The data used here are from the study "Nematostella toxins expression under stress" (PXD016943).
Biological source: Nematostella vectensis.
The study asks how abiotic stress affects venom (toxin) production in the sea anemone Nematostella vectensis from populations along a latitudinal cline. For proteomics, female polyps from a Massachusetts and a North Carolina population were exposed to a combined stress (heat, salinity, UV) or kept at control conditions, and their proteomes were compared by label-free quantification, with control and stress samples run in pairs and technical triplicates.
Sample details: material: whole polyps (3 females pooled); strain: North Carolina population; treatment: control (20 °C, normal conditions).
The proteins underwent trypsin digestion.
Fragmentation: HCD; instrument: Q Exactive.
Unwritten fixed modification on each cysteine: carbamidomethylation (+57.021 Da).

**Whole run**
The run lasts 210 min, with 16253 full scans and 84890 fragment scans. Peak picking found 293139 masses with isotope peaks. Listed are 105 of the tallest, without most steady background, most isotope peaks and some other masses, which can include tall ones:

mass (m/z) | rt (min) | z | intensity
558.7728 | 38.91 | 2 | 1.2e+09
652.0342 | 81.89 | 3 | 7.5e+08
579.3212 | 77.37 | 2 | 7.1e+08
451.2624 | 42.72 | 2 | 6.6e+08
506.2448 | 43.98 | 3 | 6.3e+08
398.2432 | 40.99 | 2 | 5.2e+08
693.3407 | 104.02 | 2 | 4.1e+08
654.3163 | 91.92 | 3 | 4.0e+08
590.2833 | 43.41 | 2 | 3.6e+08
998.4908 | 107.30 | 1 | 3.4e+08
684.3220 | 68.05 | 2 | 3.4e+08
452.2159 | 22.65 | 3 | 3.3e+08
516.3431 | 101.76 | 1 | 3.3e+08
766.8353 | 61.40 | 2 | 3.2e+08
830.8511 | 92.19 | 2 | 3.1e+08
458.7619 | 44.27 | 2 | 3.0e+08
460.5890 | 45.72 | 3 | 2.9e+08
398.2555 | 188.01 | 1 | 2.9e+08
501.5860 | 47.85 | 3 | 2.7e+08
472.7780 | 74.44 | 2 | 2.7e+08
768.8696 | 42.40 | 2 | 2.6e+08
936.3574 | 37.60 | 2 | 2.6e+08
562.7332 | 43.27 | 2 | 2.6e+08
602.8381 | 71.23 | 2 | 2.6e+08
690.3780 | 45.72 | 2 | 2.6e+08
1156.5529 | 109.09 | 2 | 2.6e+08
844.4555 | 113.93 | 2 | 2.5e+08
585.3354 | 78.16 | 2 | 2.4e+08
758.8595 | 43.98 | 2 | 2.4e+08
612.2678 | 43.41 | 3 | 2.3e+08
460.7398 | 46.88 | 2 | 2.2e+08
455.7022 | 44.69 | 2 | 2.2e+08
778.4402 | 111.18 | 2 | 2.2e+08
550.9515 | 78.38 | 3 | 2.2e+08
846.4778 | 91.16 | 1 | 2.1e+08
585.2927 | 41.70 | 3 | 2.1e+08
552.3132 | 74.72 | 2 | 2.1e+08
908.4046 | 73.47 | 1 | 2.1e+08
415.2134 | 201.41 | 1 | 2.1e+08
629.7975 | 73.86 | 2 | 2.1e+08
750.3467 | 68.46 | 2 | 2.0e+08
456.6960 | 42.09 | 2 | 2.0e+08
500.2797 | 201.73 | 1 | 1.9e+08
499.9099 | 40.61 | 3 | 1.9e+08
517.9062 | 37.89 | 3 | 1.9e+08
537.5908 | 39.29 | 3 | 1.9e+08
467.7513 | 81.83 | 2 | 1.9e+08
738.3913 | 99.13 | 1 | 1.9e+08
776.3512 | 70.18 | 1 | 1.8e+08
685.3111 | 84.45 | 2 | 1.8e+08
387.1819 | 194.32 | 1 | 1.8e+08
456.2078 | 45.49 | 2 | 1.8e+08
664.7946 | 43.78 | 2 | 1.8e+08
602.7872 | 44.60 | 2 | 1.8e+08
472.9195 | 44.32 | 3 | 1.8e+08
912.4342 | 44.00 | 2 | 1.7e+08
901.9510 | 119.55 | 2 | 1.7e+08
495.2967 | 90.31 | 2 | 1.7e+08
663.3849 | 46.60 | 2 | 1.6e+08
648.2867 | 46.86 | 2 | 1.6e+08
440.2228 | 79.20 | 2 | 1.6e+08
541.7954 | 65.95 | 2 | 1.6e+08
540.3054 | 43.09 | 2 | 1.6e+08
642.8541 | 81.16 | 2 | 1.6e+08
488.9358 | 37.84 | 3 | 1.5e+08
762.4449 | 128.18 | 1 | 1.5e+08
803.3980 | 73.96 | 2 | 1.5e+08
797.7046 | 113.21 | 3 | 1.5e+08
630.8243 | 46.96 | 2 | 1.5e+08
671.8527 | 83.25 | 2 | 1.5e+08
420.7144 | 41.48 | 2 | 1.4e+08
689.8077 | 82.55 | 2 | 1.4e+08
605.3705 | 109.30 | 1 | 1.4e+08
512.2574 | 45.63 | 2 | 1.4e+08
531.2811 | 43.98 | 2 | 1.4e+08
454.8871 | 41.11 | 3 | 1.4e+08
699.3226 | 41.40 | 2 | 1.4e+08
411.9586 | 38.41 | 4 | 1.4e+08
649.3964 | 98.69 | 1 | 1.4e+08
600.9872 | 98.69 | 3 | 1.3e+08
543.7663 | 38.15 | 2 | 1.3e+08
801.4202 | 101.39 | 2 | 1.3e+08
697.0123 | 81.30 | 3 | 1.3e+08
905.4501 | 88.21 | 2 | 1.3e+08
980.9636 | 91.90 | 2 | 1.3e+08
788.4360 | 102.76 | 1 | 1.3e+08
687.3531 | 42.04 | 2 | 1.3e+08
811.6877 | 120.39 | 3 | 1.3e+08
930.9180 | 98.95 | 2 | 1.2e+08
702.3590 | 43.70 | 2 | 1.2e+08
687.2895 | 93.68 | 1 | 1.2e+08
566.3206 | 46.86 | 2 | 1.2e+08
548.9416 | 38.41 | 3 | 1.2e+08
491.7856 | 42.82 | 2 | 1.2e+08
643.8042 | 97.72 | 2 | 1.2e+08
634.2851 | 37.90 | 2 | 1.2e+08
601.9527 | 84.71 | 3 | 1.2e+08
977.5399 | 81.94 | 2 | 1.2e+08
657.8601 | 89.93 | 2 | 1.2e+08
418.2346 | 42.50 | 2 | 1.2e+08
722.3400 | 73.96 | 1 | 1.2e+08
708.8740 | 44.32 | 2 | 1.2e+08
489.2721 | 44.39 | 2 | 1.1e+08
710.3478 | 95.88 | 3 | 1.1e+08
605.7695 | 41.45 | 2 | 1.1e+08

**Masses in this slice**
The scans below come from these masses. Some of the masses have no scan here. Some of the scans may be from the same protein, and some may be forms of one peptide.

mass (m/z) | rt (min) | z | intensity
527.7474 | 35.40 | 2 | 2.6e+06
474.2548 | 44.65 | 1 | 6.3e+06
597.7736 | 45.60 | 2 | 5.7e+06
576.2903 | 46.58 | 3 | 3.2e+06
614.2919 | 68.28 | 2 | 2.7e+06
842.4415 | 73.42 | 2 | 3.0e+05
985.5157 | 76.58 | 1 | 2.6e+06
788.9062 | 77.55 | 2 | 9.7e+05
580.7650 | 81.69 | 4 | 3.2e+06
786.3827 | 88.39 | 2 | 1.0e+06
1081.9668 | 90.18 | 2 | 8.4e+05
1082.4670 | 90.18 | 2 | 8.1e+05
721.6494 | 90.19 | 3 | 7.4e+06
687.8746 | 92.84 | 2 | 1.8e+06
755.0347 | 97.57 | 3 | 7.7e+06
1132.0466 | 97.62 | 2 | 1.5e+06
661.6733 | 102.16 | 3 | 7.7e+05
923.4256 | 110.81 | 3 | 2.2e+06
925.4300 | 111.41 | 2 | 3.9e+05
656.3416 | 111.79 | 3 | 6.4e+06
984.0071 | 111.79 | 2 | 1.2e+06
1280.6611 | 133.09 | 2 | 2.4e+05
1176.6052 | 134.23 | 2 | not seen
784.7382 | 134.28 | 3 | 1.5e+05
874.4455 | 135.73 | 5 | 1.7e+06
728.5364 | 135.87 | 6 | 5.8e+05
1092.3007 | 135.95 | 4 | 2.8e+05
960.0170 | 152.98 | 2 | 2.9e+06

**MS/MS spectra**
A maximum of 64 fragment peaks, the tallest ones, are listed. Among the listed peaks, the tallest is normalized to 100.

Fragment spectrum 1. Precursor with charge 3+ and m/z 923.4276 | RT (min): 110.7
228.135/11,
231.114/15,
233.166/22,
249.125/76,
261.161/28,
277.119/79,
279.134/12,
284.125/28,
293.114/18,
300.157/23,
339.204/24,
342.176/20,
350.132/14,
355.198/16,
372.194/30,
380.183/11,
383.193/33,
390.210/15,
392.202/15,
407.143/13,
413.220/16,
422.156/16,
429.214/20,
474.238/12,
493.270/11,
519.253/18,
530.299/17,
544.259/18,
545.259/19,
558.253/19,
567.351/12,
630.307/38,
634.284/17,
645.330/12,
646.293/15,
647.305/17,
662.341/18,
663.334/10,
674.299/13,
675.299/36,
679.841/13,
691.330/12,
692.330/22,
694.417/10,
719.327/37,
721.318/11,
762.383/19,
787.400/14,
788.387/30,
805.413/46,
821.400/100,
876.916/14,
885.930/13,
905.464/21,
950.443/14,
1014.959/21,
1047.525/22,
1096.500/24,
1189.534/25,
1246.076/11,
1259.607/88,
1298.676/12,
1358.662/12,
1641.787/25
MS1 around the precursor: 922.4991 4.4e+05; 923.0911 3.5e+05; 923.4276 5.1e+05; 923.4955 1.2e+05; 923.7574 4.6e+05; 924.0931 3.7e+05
Labelled peaks: 519.25 y(4) | 634.28 y(5) +D | 762.38 y(6) +K | 1047.53 y(8) +WV | 1259.61 y(10) +PD | 630.31 y(10)^2 | 1358.66 y(11) +V | 679.84 y(11)^2 | 1641.79 y(14) +PGE | 821.40 y(14)^2 | 885.93 y(15)^2 +E | 950.44 y(16)^2 +E | 1014.96 y(17)^2 +E | 1096.50 y(18)^2 +Y | 1246.08 y(21)^2 +LGE | 277.12 b(2) +EF | 390.21 b(3) +L | 1189.53 b(20)^2 | 876.92 y(15)-H2O^2 | 372.19 b(3)-H2O | 429.21 b(4)-H2O | 558.25 b(5)-H2O | 721.32 b(6)-H2O | 249.13 a(2) | 233.17 int. FL-CO | 261.16 int. FL | 284.13 int. EPG | 293.11 int. EY | 300.16 int. LGE | 383.19 int. PGEV | 422.16 int. EYE
Ranking:
1) EFLGEYEEEPGEVPDWVKDETNR selected as M+1 (confidence 0.99)
Protein: Reticulocalbin-3 (NEMVEDRAFT_v1g190767, A7SKE6)

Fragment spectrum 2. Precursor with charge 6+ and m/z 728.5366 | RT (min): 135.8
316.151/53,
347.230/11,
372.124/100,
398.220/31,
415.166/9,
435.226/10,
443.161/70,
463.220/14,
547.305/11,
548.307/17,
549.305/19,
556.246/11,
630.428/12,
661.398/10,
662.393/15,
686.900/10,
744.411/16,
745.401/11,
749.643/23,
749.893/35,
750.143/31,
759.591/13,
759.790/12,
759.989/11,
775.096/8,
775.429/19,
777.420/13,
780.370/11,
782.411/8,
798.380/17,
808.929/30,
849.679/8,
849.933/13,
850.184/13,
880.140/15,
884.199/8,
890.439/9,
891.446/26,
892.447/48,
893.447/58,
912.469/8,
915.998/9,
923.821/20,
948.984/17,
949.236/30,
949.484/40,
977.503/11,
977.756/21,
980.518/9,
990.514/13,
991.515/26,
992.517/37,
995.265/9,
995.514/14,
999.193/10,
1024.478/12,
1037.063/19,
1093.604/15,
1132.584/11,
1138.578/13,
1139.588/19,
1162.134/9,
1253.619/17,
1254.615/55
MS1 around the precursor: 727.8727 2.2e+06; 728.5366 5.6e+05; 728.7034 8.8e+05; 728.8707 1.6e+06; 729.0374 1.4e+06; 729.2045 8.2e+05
Labelled peaks: 347.23 y(3) +SLK | 630.43 y(6) +GLI | 686.90 y(12)^2 | 744.41 y(13)^2 +D | 808.93 y(14)^2 +E | 916.00 y(16)^2 +TI | 980.52 y(17)^2 +E | 1037.06 y(18)^2 +L | 1093.60 y(19)^2 +I | 1162.13 y(20)^2 +H | 775.10 y(20)^3 | 880.14 y(23)^3 +SEV | 923.82 y(24)^3 +M | 999.19 y(26)^3 +PE | 1132.58 y(30)^3 | 372.12 b(3)-H2O | 443.16 b(4)-H2O | 556.25 b(5)-H2O | 316.15 int. SEV | 398.22 int. FLH | 775.43 y(20)^3 isotope
Ranking:
1) EEMAIFLHPESSPEMSEVHILETIEDIDRDKDGLISLK (confidence 0.90)
Protein: Reticulocalbin-3 (NEMVEDRAFT_v1g190767, A7SKE6)

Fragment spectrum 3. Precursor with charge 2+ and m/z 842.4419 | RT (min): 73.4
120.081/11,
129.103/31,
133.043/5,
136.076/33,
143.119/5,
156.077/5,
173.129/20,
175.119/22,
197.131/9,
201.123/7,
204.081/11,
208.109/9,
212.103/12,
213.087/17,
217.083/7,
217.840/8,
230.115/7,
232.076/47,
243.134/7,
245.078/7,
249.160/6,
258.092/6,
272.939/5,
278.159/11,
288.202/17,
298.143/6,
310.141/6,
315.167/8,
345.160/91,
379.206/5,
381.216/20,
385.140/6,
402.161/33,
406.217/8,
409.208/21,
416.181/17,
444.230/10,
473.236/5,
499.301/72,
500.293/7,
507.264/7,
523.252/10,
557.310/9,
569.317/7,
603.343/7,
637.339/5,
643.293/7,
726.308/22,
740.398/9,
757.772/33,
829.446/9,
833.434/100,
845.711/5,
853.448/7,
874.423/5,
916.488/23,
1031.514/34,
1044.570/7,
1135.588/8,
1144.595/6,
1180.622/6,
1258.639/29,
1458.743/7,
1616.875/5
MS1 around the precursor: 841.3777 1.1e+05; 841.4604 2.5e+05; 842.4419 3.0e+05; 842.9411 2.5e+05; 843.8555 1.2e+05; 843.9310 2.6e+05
Labelled peaks: 175.12 y(1) +R | 499.30 y(4) +PIN | 829.45 y(8) | 916.49 y(9) +S | 1031.51 y(10) +D | 1144.60 y(11) +I | 1258.64 y(12) +N | 1458.74 y(14) +TV | 208.11 b(2)-H2O | 310.14 b(3)-NH3 | 409.21 b(4)-NH3 | 523.25 b(5)-NH3 | 833.43 p-H2O^2 | 315.17 int. TVN
Ranking:
1) QPTVNIDSGSSVPINR (confidence 0.99)
Protein: Uncharacterized protein (NEMVEDRAFT_v1g241286, A7RX50)

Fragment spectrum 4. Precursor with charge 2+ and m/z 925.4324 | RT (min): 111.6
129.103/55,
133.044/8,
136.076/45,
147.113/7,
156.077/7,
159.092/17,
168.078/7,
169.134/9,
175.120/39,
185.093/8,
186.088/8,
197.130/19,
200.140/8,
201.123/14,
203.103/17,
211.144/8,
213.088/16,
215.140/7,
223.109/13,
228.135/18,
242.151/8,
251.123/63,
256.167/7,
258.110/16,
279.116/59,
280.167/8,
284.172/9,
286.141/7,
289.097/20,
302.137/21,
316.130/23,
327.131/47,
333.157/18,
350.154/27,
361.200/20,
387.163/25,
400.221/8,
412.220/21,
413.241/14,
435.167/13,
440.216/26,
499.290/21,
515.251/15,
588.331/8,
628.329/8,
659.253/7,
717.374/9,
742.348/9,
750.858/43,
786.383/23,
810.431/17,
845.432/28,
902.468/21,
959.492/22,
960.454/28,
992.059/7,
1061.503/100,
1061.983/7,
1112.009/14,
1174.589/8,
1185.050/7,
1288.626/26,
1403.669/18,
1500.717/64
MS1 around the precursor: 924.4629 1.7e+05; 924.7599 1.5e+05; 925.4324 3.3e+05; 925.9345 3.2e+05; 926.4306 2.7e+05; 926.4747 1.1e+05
Labelled peaks: 175.12 y(1) +R | 361.20 y(2) +W | 588.33 y(4) +NL | 717.37 y(5) +E | 845.43 y(6) +Q | 960.45 y(7) +D | 1061.50 y(8) +T | 1174.59 y(9) +I | 1288.63 y(10) +N | 1403.67 y(11) +D | 1500.72 y(12) +P | 750.86 y(12)^2 | 786.38 y(13)^2 +A | 279.12 b(2) +MF | 350.15 b(3) +A | 742.35 y(12)-NH3^2 | 659.25 b(6)-NH3 | 251.12 a(2) | 185.09 int. PD-CO | 197.13 int. IT-H2O | 200.14 int. NI-CO | 213.09 int. PD | 215.14 int. IT | 228.14 int. NI | 258.11 int. QE | 327.13 int. PDN | 440.22 int. PDNI | 159.09 Imm-W
Ranking:
1) MFAPDNITDQENLWR (confidence 0.99)
Protein: MSP domain-containing protein (NEMVEDRAFT_v1g111113, A7SAN7)

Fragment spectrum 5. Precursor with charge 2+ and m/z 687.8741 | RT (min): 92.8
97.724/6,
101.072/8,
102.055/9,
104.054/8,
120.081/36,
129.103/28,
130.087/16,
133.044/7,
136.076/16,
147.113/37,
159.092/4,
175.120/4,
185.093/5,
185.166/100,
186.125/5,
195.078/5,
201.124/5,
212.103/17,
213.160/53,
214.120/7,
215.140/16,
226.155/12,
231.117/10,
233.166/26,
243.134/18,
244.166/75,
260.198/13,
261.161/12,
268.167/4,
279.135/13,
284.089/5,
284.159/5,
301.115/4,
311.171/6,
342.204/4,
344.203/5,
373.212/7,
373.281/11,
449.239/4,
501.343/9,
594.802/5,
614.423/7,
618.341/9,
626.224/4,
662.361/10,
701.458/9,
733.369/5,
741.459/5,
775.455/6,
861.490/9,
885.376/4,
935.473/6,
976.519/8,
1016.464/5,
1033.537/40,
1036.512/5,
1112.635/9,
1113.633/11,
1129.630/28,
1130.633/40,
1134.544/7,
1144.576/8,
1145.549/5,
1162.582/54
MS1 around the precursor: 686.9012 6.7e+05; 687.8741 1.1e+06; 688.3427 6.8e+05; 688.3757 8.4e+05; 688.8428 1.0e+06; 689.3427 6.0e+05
Labelled peaks: 147.11 y(1) +K | 260.20 y(2) +L | 373.28 y(3) +L | 501.34 y(4) +Q | 614.42 y(5) +L | 701.46 y(6) +S | 861.49 y(7) +C | 976.52 y(8) +D | 1033.54 y(9) +G | 1162.58 y(10) +E | 213.16 b(2) +VL | 342.20 b(3) +E | 129.10 y(1)-H2O | 130.09 y(1)-NH3 | 1144.58 y(10)-H2O | 1145.55 y(10)-NH3 | 185.17 a(2) | 201.12 int. SL | 215.14 int. LE-CO | 243.13 int. LE | 101.07 Imm-Q | 102.06 Imm-E | 133.04 Imm-C(cam)
Ranking:
1) VLEGDCSLQLLK (confidence 0.99)
Protein: threonine--tRNA ligase (NEMVEDRAFT_v1g138104, A7SYN7)

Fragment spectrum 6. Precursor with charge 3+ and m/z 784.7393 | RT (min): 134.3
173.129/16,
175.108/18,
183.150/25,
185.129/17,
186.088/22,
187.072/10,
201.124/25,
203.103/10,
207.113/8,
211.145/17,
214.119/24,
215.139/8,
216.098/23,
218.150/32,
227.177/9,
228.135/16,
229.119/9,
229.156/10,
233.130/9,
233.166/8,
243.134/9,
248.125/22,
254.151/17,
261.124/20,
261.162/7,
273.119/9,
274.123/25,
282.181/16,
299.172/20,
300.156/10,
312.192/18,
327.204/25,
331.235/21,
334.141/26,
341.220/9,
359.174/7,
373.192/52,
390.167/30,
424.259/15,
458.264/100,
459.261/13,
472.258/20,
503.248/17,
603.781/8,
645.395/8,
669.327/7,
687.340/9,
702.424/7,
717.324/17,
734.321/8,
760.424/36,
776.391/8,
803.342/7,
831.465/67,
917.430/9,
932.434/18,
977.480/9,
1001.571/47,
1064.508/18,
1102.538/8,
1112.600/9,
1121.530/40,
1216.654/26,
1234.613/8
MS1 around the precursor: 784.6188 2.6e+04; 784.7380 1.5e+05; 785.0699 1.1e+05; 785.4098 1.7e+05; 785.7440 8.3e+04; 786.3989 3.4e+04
Labelled peaks: 218.15 y(2) +AK | 331.24 y(3) +I | 645.40 y(6) +NTV | 760.42 y(7) +D | 831.47 y(8) +A | 1001.57 y(10) +GL | 1216.65 y(12) +SQ | 203.10 b(2) +TT | 300.16 b(3) +P | 776.39 b(7) | 201.12 y(2)-NH3 | 1112.60 y(11)-NH3 | 687.34 b(6)-H2O | 175.11 a(2) | 273.12 int. SQG | 299.17 int. QGL | 390.17 int. PYE | 503.25 int. PYEI | 734.32 int. PYEIAC
Ranking:
1) TTPYEIACSISQGLADNTVIAK (confidence 0.90)
Protein: threonine--tRNA ligase (NEMVEDRAFT_v1g138104, A7SYN7)

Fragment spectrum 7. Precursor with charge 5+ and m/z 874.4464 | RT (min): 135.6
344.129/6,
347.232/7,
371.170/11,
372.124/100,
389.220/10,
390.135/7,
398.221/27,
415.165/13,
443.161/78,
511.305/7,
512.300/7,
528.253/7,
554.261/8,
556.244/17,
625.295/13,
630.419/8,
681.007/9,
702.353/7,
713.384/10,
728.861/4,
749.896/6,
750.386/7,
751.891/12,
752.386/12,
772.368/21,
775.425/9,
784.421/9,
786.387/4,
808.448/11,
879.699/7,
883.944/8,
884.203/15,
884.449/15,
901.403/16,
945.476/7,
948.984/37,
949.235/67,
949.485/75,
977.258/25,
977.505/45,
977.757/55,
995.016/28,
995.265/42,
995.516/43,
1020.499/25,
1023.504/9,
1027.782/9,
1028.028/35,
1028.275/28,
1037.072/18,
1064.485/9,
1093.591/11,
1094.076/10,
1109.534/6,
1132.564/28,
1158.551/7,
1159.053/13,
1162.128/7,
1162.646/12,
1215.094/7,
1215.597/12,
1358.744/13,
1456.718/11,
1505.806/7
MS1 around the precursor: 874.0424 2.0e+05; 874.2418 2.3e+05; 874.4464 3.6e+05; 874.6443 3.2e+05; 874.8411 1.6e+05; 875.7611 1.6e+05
Labelled peaks: 347.23 y(3) +SLK | 630.42 y(6) +GLI | 1037.07 y(18)^2 | 1093.59 y(19)^2 +I | 1162.13 y(20)^2 +H | 1132.56 y(30)^3 | 390.14 b(3) +EEM | 372.12 b(3)-H2O | 443.16 b(4)-H2O | 556.24 b(5)-H2O | 398.22 int. FLH | 511.31 int. IFLH
Ranking:
1) EEMAIFLHPESSPEMSEVHILETIEDIDRDKDGLISLK selected as M+2 (confidence 0.60)
Protein: Reticulocalbin-3 (NEMVEDRAFT_v1g190767, A7SKE6), if the peptide is right

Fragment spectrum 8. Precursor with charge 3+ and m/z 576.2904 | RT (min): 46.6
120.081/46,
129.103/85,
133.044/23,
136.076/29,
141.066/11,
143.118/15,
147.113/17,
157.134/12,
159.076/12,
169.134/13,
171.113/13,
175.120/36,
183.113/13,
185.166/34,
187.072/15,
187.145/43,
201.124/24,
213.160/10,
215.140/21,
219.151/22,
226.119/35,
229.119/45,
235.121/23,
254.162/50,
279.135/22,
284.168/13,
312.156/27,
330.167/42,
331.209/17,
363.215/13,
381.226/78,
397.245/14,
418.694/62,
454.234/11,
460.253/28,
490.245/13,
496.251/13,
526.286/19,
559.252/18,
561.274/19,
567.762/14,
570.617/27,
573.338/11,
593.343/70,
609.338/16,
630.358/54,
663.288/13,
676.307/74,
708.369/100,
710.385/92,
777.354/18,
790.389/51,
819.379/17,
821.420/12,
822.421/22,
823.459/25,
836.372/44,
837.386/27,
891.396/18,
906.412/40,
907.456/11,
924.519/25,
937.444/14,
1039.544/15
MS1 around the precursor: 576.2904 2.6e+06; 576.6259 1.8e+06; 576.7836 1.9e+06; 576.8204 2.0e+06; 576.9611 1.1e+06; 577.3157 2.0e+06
Labelled peaks: 175.12 y(1) +R | 593.34 y(5) | 708.37 y(6) +D | 526.29 y(9)^2 +TNK | 490.25 b(4) | 561.27 b(5) +A | 676.31 b(6) +D | 777.35 b(7) +T | 891.40 b(8) +N | 567.76 b(10)^2 +KD | 559.25 b(10)-NH3^2 | 570.62 p-NH3^3 | 120.08 Imm-F
Ranking:
1) RFDAADTNKDGFLTR (confidence 0.99)
Protein: Reticulocalbin-3 (NEMVEDRAFT_v1g190767, A7SKE6)

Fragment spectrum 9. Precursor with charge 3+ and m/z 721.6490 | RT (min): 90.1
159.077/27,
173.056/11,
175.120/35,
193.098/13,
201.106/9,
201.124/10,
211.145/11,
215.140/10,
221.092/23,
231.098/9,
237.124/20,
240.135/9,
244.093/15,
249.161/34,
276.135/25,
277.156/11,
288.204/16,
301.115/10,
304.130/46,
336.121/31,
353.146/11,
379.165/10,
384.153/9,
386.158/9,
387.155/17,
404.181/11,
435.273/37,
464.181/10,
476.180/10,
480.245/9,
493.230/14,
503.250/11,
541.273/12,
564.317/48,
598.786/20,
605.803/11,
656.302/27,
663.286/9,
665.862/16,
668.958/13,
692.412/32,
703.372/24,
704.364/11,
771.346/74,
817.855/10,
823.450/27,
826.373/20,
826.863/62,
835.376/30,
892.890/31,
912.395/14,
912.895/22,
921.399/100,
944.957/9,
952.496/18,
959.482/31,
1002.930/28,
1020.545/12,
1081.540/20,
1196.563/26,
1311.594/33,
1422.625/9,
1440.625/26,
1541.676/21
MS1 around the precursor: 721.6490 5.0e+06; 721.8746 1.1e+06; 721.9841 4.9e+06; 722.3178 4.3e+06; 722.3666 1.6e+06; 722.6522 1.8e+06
Labelled peaks: 175.12 y(1) +R | 288.20 y(2) +L | 435.27 y(3) +F | 564.32 y(4) +E | 692.41 y(5) +K | 823.45 y(6) +M | 952.50 y(7) +E | 1081.54 y(8) +E | 541.27 y(8)^2 | 1196.56 y(9) +D | 598.79 y(9)^2 | 1311.59 y(10) +D | 656.30 y(10)^2 | 1440.63 y(11) +E | 1541.68 y(12) +T | 771.35 y(12)^2 | 835.38 y(13)^2 +Q | 892.89 y(14)^2 +D | 921.40 y(15)^2 +G | 1002.93 y(16)^2 +Y | 668.96 y(16)^3 | 159.08 b(2) +GT | 379.17 b(4) +YG | 1422.63 y(11)-H2O | 826.37 y(13)-H2O^2 | 826.86 y(13)-NH3^2 | 912.40 y(15)-H2O^2 | 912.90 y(15)-NH3^2 | 304.13 b(3)-H2O | 476.18 b(5)-H2O | 173.06 int. GD | 193.10 int. YG-CO | 221.09 int. YG | 231.10 int. TE | 244.09 int. DQ | 301.12 int. GDQ | 336.12 int. YGD | 464.18 int. YGDQ
Ranking:
1) GTYGDQTEDDEEMKEFLR (confidence 0.99)
Protein: Reticulocalbin-3 (NEMVEDRAFT_v1g190767, A7SKE6)

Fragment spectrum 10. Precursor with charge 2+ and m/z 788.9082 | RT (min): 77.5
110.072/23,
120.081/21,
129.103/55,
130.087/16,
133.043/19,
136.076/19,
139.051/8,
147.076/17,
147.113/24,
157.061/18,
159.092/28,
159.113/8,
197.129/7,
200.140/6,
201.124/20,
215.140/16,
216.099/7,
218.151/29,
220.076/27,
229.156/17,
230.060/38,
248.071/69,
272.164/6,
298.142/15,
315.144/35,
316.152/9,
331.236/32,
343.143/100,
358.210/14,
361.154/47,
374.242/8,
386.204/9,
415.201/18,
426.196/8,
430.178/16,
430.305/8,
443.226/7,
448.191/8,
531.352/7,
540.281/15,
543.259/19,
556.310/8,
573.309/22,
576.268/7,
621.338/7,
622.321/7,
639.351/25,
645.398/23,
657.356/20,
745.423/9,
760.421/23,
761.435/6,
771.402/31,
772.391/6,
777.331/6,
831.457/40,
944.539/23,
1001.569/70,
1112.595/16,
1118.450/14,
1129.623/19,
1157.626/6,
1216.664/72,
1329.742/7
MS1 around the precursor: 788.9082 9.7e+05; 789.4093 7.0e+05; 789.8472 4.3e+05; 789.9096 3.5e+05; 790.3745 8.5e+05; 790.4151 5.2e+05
Against scan 6, the neutral mass is about 775.39 Da lighter. The peaks in common include that scan's y(2), y(3), y(6), y(7), y(8), y(10) and y(12).
Labelled peaks: 147.11 y(1) +K | 218.15 y(2) +A | 331.24 y(3) +I | 430.31 y(4) +V | 531.35 y(5) +T | 645.40 y(6) +N | 760.42 y(7) +D | 831.46 y(8) +A | 944.54 y(9) +L | 1001.57 y(10) +G | 1129.62 y(11) +Q | 1216.66 y(12) +S | 1329.74 y(13) +I | 248.07 b(2) +CS | 361.15 b(3) +I | 448.19 b(4) +S | 129.10 y(1)-H2O | 130.09 y(1)-NH3 | 200.14 y(2)-H2O | 201.12 y(2)-NH3 | 1112.60 y(11)-NH3 | 556.31 y(11)-H2O^2 | 230.06 b(2)-H2O | 343.14 b(3)-H2O | 430.18 b(4)-H2O | 133.04 a(1) | 220.08 a(2) | 216.10 int. SQ | 386.20 int. ISQG
Ranking:
1) CSISQGLADNTVIAK (confidence 0.99)
Protein: threonine--tRNA ligase (NEMVEDRAFT_v1g138104, A7SYN7)

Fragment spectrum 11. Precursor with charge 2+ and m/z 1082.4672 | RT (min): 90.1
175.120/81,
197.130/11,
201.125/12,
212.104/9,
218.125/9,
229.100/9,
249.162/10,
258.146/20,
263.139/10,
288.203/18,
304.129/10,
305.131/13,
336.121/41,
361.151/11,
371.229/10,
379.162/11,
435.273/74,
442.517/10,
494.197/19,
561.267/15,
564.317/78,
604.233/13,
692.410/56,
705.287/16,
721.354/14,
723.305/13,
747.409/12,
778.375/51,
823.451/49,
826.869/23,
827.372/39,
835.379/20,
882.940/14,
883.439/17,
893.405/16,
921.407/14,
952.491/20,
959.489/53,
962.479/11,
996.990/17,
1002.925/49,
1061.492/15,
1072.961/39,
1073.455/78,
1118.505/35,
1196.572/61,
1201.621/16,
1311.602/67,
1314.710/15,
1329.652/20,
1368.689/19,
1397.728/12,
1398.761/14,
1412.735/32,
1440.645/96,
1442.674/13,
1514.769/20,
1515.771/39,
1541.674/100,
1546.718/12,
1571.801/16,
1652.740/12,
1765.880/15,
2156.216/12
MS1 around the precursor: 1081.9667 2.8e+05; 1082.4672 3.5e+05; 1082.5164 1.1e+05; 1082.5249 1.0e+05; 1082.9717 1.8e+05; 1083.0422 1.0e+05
Labelled peaks: 175.12 y(1) +R | 288.20 y(2) +L | 435.27 y(3) +F | 564.32 y(4) +E | 692.41 y(5) +K | 823.45 y(6) +M | 952.49 y(7) +E | 1196.57 y(9) +DE | 1311.60 y(10) +D | 1440.65 y(11) +E | 1541.67 y(12) +T | 835.38 y(13)^2 +Q | 921.41 y(15)^2 +GD | 1002.93 y(16)^2 +Y | 379.16 b(4) | 494.20 b(5) +D | 723.31 b(7) +QT | 1652.74 y(13)-NH3 | 826.87 y(13)-NH3^2 | 304.13 b(3)-H2O | 361.15 b(4)-H2O | 604.23 b(6)-H2O | 705.29 b(7)-H2O | 1072.96 p-H2O^2 | 1073.46 p-NH3^2 | 258.15 int. KE | 336.12 int. YGD | 827.37 y(13)-NH3^2 isotope
Ranking:
1) GTYGDQTEDDEEMKEFLR selected as M+1 (confidence 0.99)
Protein: Reticulocalbin-3 (NEMVEDRAFT_v1g190767, A7SKE6)

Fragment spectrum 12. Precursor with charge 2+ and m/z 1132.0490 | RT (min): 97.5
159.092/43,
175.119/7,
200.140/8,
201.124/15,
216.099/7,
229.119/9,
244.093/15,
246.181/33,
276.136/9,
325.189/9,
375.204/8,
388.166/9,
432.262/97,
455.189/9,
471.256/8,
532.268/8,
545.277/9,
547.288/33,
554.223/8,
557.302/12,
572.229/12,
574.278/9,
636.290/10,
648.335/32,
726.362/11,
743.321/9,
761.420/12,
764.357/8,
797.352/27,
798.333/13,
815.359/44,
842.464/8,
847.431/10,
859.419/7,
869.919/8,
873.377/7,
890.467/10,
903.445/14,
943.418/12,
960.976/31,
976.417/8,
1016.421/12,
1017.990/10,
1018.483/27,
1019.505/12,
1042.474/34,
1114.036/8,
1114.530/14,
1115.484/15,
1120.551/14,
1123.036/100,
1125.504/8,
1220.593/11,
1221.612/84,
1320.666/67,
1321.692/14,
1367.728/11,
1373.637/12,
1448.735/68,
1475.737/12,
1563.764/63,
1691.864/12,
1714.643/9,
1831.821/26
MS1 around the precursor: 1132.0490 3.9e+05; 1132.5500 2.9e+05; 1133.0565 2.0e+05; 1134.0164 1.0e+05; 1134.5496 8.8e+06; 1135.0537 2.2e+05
Labelled peaks: 246.18 y(2) +VK | 432.26 y(3) +W | 547.29 y(4) +D | 648.34 y(5) +T | 761.42 y(6) +L | 890.47 y(7) +E | 1019.51 y(8) +E | 1120.55 y(9) +T | 1221.61 y(10) +T | 1320.67 y(11) +V | 1448.74 y(13) +GA | 1563.76 y(14) +D | 1691.86 y(15) +K | 903.45 y(16)^2 +N | 1017.99 y(18)^2 +DN | 229.12 b(2) +EV | 572.23 b(5) +DNN | 815.36 b(7) +KD | 943.42 b(9) +GA | 1042.47 b(10) +V | 1373.64 b(13) +TTE | 1831.82 b(17) | 554.22 b(5)-H2O | 797.35 b(7)-H2O | 798.33 b(7)-NH3 | 1125.50 b(11)-H2O | 743.32 b(14)-NH3^2 | 201.12 a(2) | 1123.04 p-H2O^2 | 244.09 int. DGA | 159.09 Imm-W
Ranking:
1) EVDNNKDGAVTTEELTDWVK (confidence 0.99)
Protein: Reticulocalbin-3 (NEMVEDRAFT_v1g190767, A7SKE6)

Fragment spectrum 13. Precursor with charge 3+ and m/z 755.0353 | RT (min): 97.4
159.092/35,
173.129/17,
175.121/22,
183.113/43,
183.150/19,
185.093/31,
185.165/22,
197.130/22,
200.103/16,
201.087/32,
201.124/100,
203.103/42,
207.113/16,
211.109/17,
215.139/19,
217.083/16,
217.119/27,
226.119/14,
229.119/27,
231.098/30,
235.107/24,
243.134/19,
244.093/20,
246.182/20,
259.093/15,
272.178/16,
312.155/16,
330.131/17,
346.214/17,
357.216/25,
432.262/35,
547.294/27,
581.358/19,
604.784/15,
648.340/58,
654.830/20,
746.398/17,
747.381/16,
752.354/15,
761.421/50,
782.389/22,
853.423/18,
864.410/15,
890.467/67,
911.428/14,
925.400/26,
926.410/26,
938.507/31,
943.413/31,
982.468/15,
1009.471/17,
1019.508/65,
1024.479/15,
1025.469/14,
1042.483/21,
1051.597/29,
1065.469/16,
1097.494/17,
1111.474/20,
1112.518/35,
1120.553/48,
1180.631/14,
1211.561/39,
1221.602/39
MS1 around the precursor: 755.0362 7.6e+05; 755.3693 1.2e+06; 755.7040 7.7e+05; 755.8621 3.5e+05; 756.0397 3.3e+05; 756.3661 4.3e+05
Same neutral mass as scan 12, in a different charge state and at about the same time. Shared peaks include that scan's y(3), y(4), y(5), y(6), y(7), y(8), y(9) and y(10).
Labelled peaks: 246.18 y(2) +VK | 432.26 y(3) +W | 547.29 y(4) +D | 648.34 y(5) +T | 761.42 y(6) +L | 890.47 y(7) +E | 1019.51 y(8) +E | 1120.55 y(9) +T | 1221.60 y(10) +T | 782.39 y(14)^2 | 229.12 b(2) +EV | 943.41 b(9) | 1042.48 b(10) +V | 1009.47 b(18)^2 | 211.11 b(2)-H2O | 925.40 b(9)-H2O | 1024.48 b(10)-H2O | 1025.47 b(10)-NH3 | 201.12 a(2) | 185.09 int. TT-H2O | 197.13 int. LT-H2O | 203.10 int. TT | 215.14 int. LT | 217.08 int. TD | 231.10 int. TE | 243.13 int. EL | 244.09 int. DGA | 259.09 int. EE | 159.09 Imm-W | 926.41 b(9)-H2O isotope
Ranking:
1) EVDNNKDGAVTTEELTDWVK (confidence 0.99)
Protein: Reticulocalbin-3 (NEMVEDRAFT_v1g190767, A7SKE6)

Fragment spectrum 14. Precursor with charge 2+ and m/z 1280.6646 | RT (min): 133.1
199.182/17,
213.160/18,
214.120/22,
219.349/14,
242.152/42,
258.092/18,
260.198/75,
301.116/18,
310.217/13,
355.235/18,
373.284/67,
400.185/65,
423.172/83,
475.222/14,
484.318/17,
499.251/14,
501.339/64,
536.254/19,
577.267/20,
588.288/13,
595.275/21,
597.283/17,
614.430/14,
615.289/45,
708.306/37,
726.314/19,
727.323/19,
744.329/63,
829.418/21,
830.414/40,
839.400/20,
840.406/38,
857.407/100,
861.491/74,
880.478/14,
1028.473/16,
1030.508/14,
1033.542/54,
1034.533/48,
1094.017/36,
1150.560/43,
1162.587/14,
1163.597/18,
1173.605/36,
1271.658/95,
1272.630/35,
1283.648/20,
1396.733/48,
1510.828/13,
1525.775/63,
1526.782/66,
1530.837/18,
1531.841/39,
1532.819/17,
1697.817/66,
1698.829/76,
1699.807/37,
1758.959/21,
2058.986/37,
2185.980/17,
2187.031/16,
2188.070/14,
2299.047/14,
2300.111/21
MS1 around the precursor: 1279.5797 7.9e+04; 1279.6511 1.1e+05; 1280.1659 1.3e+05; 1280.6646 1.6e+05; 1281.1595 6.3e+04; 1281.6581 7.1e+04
Labelled peaks: 260.20 y(2) +LK | 373.28 y(3) +L | 501.34 y(4) +Q | 614.43 y(5) +L | 861.49 y(7) +CS | 1033.54 y(9) +GD | 1162.59 y(10) +E | 1530.84 y(13) +RVL | 1758.96 y(15) +LD | 214.12 b(2) +VN | 400.19 b(4) +GE | 499.25 b(5) +V | 1028.47 b(9) | 1283.65 b(11) +RV | 1396.73 b(12) +L | 1525.78 b(13) +E | 1697.82 b(15) +GD | 484.32 y(4)-NH3 | 840.41 b(15)-H2O^2 | 301.12 int. NGE | 355.24 int. LQL | 1163.60 y(10) isotope | 1526.78 b(13) isotope | 1531.84 y(13) isotope | 1698.83 b(15) isotope
Ranking:
1) VNGEVWDLDRVLEGDCSLQLLK selected as M+2 (confidence 0.99)
Protein: threonine--tRNA ligase (NEMVEDRAFT_v1g138104, A7SYN7)

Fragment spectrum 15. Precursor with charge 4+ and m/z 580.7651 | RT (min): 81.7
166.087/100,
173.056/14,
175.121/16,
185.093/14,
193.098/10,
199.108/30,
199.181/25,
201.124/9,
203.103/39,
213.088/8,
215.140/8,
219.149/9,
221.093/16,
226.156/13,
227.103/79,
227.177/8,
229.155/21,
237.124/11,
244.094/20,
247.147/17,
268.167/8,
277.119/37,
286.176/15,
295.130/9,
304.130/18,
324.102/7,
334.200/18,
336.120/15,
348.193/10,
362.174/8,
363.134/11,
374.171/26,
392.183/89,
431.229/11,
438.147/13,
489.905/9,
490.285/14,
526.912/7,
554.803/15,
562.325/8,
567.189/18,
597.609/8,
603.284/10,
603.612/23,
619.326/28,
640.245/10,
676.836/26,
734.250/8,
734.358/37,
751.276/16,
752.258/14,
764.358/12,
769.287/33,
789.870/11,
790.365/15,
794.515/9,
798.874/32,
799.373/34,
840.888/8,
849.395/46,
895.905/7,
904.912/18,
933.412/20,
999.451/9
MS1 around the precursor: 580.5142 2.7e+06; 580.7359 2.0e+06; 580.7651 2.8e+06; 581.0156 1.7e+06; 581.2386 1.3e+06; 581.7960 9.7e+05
Labelled peaks: 175.12 y(1) +R | 490.29 y(7)^2 | 554.80 y(8)^2 +E | 619.33 y(9)^2 +E | 676.84 y(10)^2 +D | 734.36 y(11)^2 +D | 489.91 y(11)^3 | 798.87 y(12)^2 +E | 849.40 y(13)^2 +T | 999.45 y(16)^2 +GDQ | 789.87 y(12)-H2O^2 | 790.37 y(12)-NH3^2 | 840.89 y(13)-NH3^2 | 904.91 y(14)-NH3^2 | 304.13 b(3)-H2O | 336.12 int. YGD | 799.37 y(12)^2 isotope
Ranking:
1) GTYGDQTEDDEEMKEFLRR selected as M+1 (confidence 0.99)
Protein: Reticulocalbin-3 (NEMVEDRAFT_v1g190767, A7SKE6)

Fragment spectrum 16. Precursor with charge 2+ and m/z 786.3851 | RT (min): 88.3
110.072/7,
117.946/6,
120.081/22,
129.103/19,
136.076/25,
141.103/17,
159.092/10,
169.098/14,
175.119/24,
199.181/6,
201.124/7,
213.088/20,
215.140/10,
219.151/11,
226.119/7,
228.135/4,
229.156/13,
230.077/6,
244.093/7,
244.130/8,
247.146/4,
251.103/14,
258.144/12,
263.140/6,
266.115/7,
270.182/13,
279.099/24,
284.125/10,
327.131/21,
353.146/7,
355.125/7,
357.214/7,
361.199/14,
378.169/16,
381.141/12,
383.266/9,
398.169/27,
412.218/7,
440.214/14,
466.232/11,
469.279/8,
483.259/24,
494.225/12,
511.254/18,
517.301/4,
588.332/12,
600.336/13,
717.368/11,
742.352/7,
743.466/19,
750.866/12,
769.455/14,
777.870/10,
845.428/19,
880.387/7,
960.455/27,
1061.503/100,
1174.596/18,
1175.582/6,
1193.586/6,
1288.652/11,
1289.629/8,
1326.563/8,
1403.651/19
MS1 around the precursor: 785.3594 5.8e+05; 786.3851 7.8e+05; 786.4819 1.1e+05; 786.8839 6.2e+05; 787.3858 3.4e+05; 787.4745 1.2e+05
Against scan 4, the neutral mass is about 278.09 Da lighter. The peaks in common include scan 4's y(4), y(5), y(6), y(7), y(8), y(9), y(11) and y(12)^2.
Labelled peaks: 175.12 y(1) +R | 361.20 y(2) +W | 588.33 y(4) +NL | 717.37 y(5) +E | 845.43 y(6) +Q | 960.46 y(7) +D | 1061.50 y(8) +T | 1174.60 y(9) +I | 1403.65 y(11) +DN | 750.87 y(12)^2 +P | 169.10 b(2) +AP | 284.13 b(3) +D | 398.17 b(4) +N | 511.25 b(5) +I | 742.35 y(12)-NH3^2 | 266.12 b(3)-H2O | 381.14 b(4)-NH3 | 494.23 b(5)-NH3 | 141.10 a(2) | 483.26 a(5) | 777.87 p-NH3^2 | 213.09 int. PD | 215.14 int. IT | 228.14 int. NI | 230.08 int. DN | 244.09 int. DQ | 327.13 int. PDN | 440.21 int. PDNI | 159.09 Imm-W
Ranking:
1) APDNITDQENLWR (confidence 0.99)
Protein: MSP domain-containing protein (NEMVEDRAFT_v1g111113, A7SAN7)

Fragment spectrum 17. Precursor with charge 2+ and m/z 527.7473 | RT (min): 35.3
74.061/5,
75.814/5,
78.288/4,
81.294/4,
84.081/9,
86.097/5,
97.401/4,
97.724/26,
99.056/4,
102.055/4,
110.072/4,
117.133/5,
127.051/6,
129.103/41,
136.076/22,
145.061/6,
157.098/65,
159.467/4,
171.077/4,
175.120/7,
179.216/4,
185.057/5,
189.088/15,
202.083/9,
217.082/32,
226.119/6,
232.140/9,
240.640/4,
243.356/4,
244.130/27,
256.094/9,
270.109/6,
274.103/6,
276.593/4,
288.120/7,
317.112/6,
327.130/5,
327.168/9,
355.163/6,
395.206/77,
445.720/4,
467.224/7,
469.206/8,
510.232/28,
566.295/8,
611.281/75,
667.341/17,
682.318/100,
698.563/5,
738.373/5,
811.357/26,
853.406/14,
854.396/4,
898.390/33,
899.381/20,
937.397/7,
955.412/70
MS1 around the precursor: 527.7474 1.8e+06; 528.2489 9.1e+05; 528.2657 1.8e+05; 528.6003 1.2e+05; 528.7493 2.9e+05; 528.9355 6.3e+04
Labelled peaks: 175.12 y(1) +R | 232.14 y(2) +G | 395.21 y(3) +Y | 510.23 y(4) +D | 611.28 y(5) +T | 682.32 y(6) +A | 811.36 y(7) +E | 898.39 y(8) +S | 955.41 y(9) +G | 157.10 b(2) +VG | 244.13 b(3) +S | 937.40 y(9)-H2O | 469.21 y(9)-H2O^2 | 226.12 b(3)-H2O | 355.16 b(4)-H2O | 129.10 a(2) | 127.05 int. GS-H2O | 145.06 int. GS | 189.09 int. SE-CO | 217.08 int. SE | 256.09 int. GSE-H2O | 270.11 int. SEA-H2O | 274.10 int. GSE | 288.12 int. SEA | 74.06 Imm-T | 102.06 Imm-E | 136.08 Imm-Y
Ranking:
1) VGSEATDYGR (confidence 0.99)
Protein: Reticulocalbin-3 (NEMVEDRAFT_v1g190767, A7SKE6)

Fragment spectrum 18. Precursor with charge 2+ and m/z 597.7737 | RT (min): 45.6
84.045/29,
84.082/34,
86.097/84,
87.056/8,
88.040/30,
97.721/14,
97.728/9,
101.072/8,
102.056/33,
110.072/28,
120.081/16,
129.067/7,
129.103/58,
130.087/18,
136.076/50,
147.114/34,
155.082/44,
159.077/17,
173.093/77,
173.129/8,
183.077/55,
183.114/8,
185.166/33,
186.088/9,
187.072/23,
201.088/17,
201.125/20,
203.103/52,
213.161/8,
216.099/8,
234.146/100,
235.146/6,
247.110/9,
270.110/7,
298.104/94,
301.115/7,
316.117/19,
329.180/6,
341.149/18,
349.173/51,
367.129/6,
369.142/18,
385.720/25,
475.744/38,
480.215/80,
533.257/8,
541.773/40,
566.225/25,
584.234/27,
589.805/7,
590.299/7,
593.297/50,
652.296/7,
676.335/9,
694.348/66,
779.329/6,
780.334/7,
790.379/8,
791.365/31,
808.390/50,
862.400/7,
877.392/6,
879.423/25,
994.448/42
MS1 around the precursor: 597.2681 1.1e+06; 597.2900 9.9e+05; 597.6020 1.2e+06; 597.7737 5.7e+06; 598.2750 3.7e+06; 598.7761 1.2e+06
Labelled peaks: 147.11 y(1) +K | 234.15 y(2) +S | 349.17 y(3) +D | 480.22 y(4) +M | 593.30 y(5) +L | 694.35 y(6) +T | 808.39 y(7) +N | 879.42 y(8) +A | 994.45 y(9) +D | 201.09 b(2) +EA | 316.12 b(3) +D | 129.10 y(1)-H2O | 130.09 y(1)-NH3 | 676.34 y(6)-H2O | 790.38 y(7)-H2O | 791.37 y(7)-NH3 | 862.40 y(8)-NH3 | 183.08 b(2)-H2O | 298.10 b(3)-H2O | 369.14 b(4)-H2O | 584.23 b(6)-H2O | 102.06 a(1) | 173.09 a(2) | 159.08 int. AD-CO | 186.09 int. AN | 187.07 int. AD | 216.10 int. NT | 301.12 int. DAN | 84.05 Imm-E-H2O | 84.08 Imm-K-NH3 | 86.10 Imm-L/I | 87.06 Imm-N | 88.04 Imm-D
Ranking:
1) EADANTLMDSK (confidence 0.99)
Protein: MSP domain-containing protein (NEMVEDRAFT_v1g111113, A7SAN7)

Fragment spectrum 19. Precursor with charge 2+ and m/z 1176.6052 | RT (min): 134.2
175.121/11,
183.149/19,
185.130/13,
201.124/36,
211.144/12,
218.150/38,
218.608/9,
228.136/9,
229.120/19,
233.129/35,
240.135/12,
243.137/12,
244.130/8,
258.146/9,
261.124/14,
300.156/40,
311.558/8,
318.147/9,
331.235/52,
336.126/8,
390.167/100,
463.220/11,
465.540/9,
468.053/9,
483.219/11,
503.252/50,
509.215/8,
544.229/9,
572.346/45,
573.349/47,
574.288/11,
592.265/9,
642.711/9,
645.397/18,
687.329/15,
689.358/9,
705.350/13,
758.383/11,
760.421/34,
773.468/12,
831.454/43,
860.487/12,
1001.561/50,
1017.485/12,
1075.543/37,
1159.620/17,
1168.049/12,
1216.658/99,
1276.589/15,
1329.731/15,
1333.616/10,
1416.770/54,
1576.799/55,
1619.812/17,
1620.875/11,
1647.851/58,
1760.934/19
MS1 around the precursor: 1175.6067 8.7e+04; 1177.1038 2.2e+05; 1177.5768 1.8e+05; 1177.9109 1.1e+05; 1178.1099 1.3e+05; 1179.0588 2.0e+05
The same neutral mass as scan 6, at another charge and at about the same time. The peaks in common include scan 6's b(3), y(2), y(3), y(6), y(7), y(8), y(10) and y(12).
Labelled peaks: 218.15 y(2) +AK | 331.24 y(3) +I | 645.40 y(6) +NTV | 760.42 y(7) +D | 831.45 y(8) +A | 1001.56 y(10) +GL | 1216.66 y(12) +SQ | 1329.73 y(13) +I | 1416.77 y(14) +S | 1576.80 y(15) +C | 1647.85 y(16) +A | 1760.93 y(17) +I | 1075.54 y(20)^2 +PYE | 300.16 b(3) +TTP | 463.22 b(4) +Y | 592.27 b(5) +E | 705.35 b(6) +I | 201.12 y(2)-NH3 | 687.33 b(6)-H2O | 758.38 b(7)-H2O | 1333.62 b(12)-H2O | 185.13 int. IA | 233.13 int. PY-CO | 243.14 int. EI | 261.12 int. PY | 390.17 int. PYE | 503.25 int. PYEI | 574.29 int. PYEIA
Ranking:
1) TTPYEIACSISQGLADNTVIAK (confidence 0.99)
Protein: threonine--tRNA ligase (NEMVEDRAFT_v1g138104, A7SYN7)

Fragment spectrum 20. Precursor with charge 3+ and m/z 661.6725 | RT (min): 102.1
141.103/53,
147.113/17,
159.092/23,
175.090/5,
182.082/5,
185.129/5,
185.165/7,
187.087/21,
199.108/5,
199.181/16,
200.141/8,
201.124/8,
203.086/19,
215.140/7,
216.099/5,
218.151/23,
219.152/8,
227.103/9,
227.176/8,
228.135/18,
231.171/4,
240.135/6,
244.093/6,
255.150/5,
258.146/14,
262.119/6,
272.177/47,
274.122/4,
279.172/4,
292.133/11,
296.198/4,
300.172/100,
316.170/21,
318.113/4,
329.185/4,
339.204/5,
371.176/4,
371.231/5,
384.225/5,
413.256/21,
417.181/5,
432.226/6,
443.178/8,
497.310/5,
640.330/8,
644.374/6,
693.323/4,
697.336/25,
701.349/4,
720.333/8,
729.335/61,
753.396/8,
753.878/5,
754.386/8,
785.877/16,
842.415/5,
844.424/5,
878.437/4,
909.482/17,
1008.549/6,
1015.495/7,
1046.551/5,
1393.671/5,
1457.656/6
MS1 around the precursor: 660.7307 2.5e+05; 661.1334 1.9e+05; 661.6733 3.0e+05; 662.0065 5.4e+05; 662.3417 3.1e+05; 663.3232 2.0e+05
Labelled peaks: 147.11 y(1) +K | 218.15 y(2) +A | 878.44 y(8) | 1015.50 y(9) +H | 1457.66 y(13) | 729.34 y(13)^2 | 785.88 y(14)^2 +L | 842.42 y(15)^2 +I | 300.17 b(2) +LW | 413.26 b(3) +I | 754.39 b(13)^2 | 200.14 y(2)-H2O | 201.12 y(2)-NH3 | 329.19 y(3)-H2O | 701.35 y(7)-CH4SO | 1393.67 y(13)-CH4SO | 697.34 y(13)-CH4SO^2 | 720.33 y(13)-H2O^2 | 753.88 y(14)-CH4SO^2 | 272.18 a(2) | 199.11 int. PE-CO | 199.18 int. IL-CO | 227.10 int. PE | 227.18 int. IL | 443.18 int. PETD | 693.32 int. PETDHL | 159.09 Imm-W
Ranking:
1) LWILPETDHLM(ox)AAEEAK (confidence 0.99)
Protein: Reticulocalbin-3 (NEMVEDRAFT_v1g190767, A7SKE6)

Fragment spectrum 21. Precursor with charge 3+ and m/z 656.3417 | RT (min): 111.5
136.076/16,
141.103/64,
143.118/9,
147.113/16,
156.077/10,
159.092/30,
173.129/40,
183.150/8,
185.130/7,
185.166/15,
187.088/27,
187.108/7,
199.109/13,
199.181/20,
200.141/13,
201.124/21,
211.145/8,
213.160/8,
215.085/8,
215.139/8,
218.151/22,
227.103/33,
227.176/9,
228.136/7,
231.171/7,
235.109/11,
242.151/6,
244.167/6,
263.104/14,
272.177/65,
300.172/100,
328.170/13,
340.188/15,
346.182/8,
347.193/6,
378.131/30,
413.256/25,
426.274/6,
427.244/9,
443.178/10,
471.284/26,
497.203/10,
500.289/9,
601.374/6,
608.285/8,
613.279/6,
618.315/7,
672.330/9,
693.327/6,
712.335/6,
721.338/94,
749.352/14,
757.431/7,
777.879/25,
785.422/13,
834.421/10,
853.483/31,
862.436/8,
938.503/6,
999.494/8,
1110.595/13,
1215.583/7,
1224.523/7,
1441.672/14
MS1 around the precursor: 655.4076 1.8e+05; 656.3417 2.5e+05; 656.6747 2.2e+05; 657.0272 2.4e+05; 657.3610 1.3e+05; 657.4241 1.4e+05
Compared with scan 20, the neutral mass is about 15.99 Da lighter. Recurring here: that scan's b(2), b(3), y(1) and y(2). Moved by the same mass, divided by the ion's charge: scan 20's y(8) to 862.44, y(9) to 999.49, y(13) to 1441.67, y(13)^2 to 721.34, y(14)^2 to 777.88.
Labelled peaks: 147.11 y(1) +K | 218.15 y(2) +A | 347.19 y(3) +E | 618.32 y(6) +AAE | 749.35 y(7) +M | 862.44 y(8) +L | 999.49 y(9) +H | 608.29 y(11)^2 +TD | 1441.67 y(13) +PE | 721.34 y(13)^2 | 777.88 y(14)^2 +L | 834.42 y(15)^2 +I | 300.17 b(2) +LW | 413.26 b(3) +I | 853.48 b(7) | 200.14 y(2)-H2O | 201.12 y(2)-NH3 | 712.34 y(13)-H2O^2 | 272.18 a(2) | 183.15 int. LP-CO | 199.11 int. PE-CO | 199.18 int. IL-CO | 211.15 int. LP | 227.10 int. PE | 227.18 int. IL | 340.19 int. LPE | 443.18 int. PETD | 693.33 int. PETDHL | 159.09 Imm-W
Ranking:
1) LWILPETDHLMAAEEAK (confidence 0.99)
Protein: Reticulocalbin-3 (NEMVEDRAFT_v1g190767, A7SKE6)

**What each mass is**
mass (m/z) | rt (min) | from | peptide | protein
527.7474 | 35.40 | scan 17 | VGSEATDYGR | Reticulocalbin-3 (A7SKE6)
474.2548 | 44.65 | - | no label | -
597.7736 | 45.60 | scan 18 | EADANTLMDSK | MSP domain-containing protein (A7SAN7)
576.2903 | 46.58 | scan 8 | RFDAADTNKDGFLTR | Reticulocalbin-3 (A7SKE6)
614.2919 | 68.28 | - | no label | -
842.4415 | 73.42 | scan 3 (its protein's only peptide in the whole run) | QPTVNIDSGSSVPINR | Uncharacterized protein (A7RX50) (rests on one peptide)
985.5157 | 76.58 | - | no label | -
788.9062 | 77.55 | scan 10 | CSISQGLADNTVIAK | threonine--tRNA ligase (A7SYN7)
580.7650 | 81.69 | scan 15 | GTYGDQTEDDEEMKEFLRR selected as M+1 | Reticulocalbin-3 (A7SKE6)
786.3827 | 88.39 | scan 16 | APDNITDQENLWR | MSP domain-containing protein (A7SAN7)
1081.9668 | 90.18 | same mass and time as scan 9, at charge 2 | GTYGDQTEDDEEMKEFLR | Reticulocalbin-3 (A7SKE6)
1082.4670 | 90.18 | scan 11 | GTYGDQTEDDEEMKEFLR selected as M+1 | Reticulocalbin-3 (A7SKE6)
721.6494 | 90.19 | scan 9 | GTYGDQTEDDEEMKEFLR | Reticulocalbin-3 (A7SKE6)
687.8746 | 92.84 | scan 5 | VLEGDCSLQLLK | threonine--tRNA ligase (A7SYN7)
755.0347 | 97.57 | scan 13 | EVDNNKDGAVTTEELTDWVK | Reticulocalbin-3 (A7SKE6)
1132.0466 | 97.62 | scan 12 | EVDNNKDGAVTTEELTDWVK | Reticulocalbin-3 (A7SKE6)
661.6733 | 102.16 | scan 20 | LWILPETDHLM(ox)AAEEAK | Reticulocalbin-3 (A7SKE6)
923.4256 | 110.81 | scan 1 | EFLGEYEEEPGEVPDWVKDETNR selected as M+1 | Reticulocalbin-3 (A7SKE6)
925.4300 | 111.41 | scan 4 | MFAPDNITDQENLWR | MSP domain-containing protein (A7SAN7)
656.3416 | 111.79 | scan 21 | LWILPETDHLMAAEEAK | Reticulocalbin-3 (A7SKE6)
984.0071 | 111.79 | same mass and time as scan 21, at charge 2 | LWILPETDHLMAAEEAK | Reticulocalbin-3 (A7SKE6)
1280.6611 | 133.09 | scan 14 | VNGEVWDLDRVLEGDCSLQLLK selected as M+2 | threonine--tRNA ligase (A7SYN7)
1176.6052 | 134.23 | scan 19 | TTPYEIACSISQGLADNTVIAK | threonine--tRNA ligase (A7SYN7)
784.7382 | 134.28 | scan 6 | TTPYEIACSISQGLADNTVIAK | threonine--tRNA ligase (A7SYN7)
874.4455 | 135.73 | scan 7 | EEMAIFLHPESSPEMSEVHILETIEDIDRDKDGLISLK selected as M+2 (uncertain) | Reticulocalbin-3 (A7SKE6), if the peptide is right
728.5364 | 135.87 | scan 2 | EEMAIFLHPESSPEMSEVHILETIEDIDRDKDGLISLK | Reticulocalbin-3 (A7SKE6)
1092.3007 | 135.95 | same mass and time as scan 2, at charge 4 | EEMAIFLHPESSPEMSEVHILETIEDIDRDKDGLISLK | Reticulocalbin-3 (A7SKE6)
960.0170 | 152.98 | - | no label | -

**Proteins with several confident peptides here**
- Scans 1, 2, 8, 9, 11, 12, 13, 15, 17, 20 and 21: 8 peptides of Reticulocalbin-3 (NEMVEDRAFT_v1g190767, A7SKE6). These scans cover residues 79-98, 132-150, 154-229, 249-265 and 292-301 of its 308 residues. Scan 7 may belong here too.
- Scans 4, 16 and 18: 3 peptides of MSP domain-containing protein (NEMVEDRAFT_v1g111113, A7SAN7). These scans cover residues 93-118 of its 129 residues.
- Scans 5, 6, 10, 14 and 19: 4 peptides of threonine--tRNA ligase (NEMVEDRAFT_v1g138104, A7SYN7). These scans cover residues 19-62 of its 73 residues.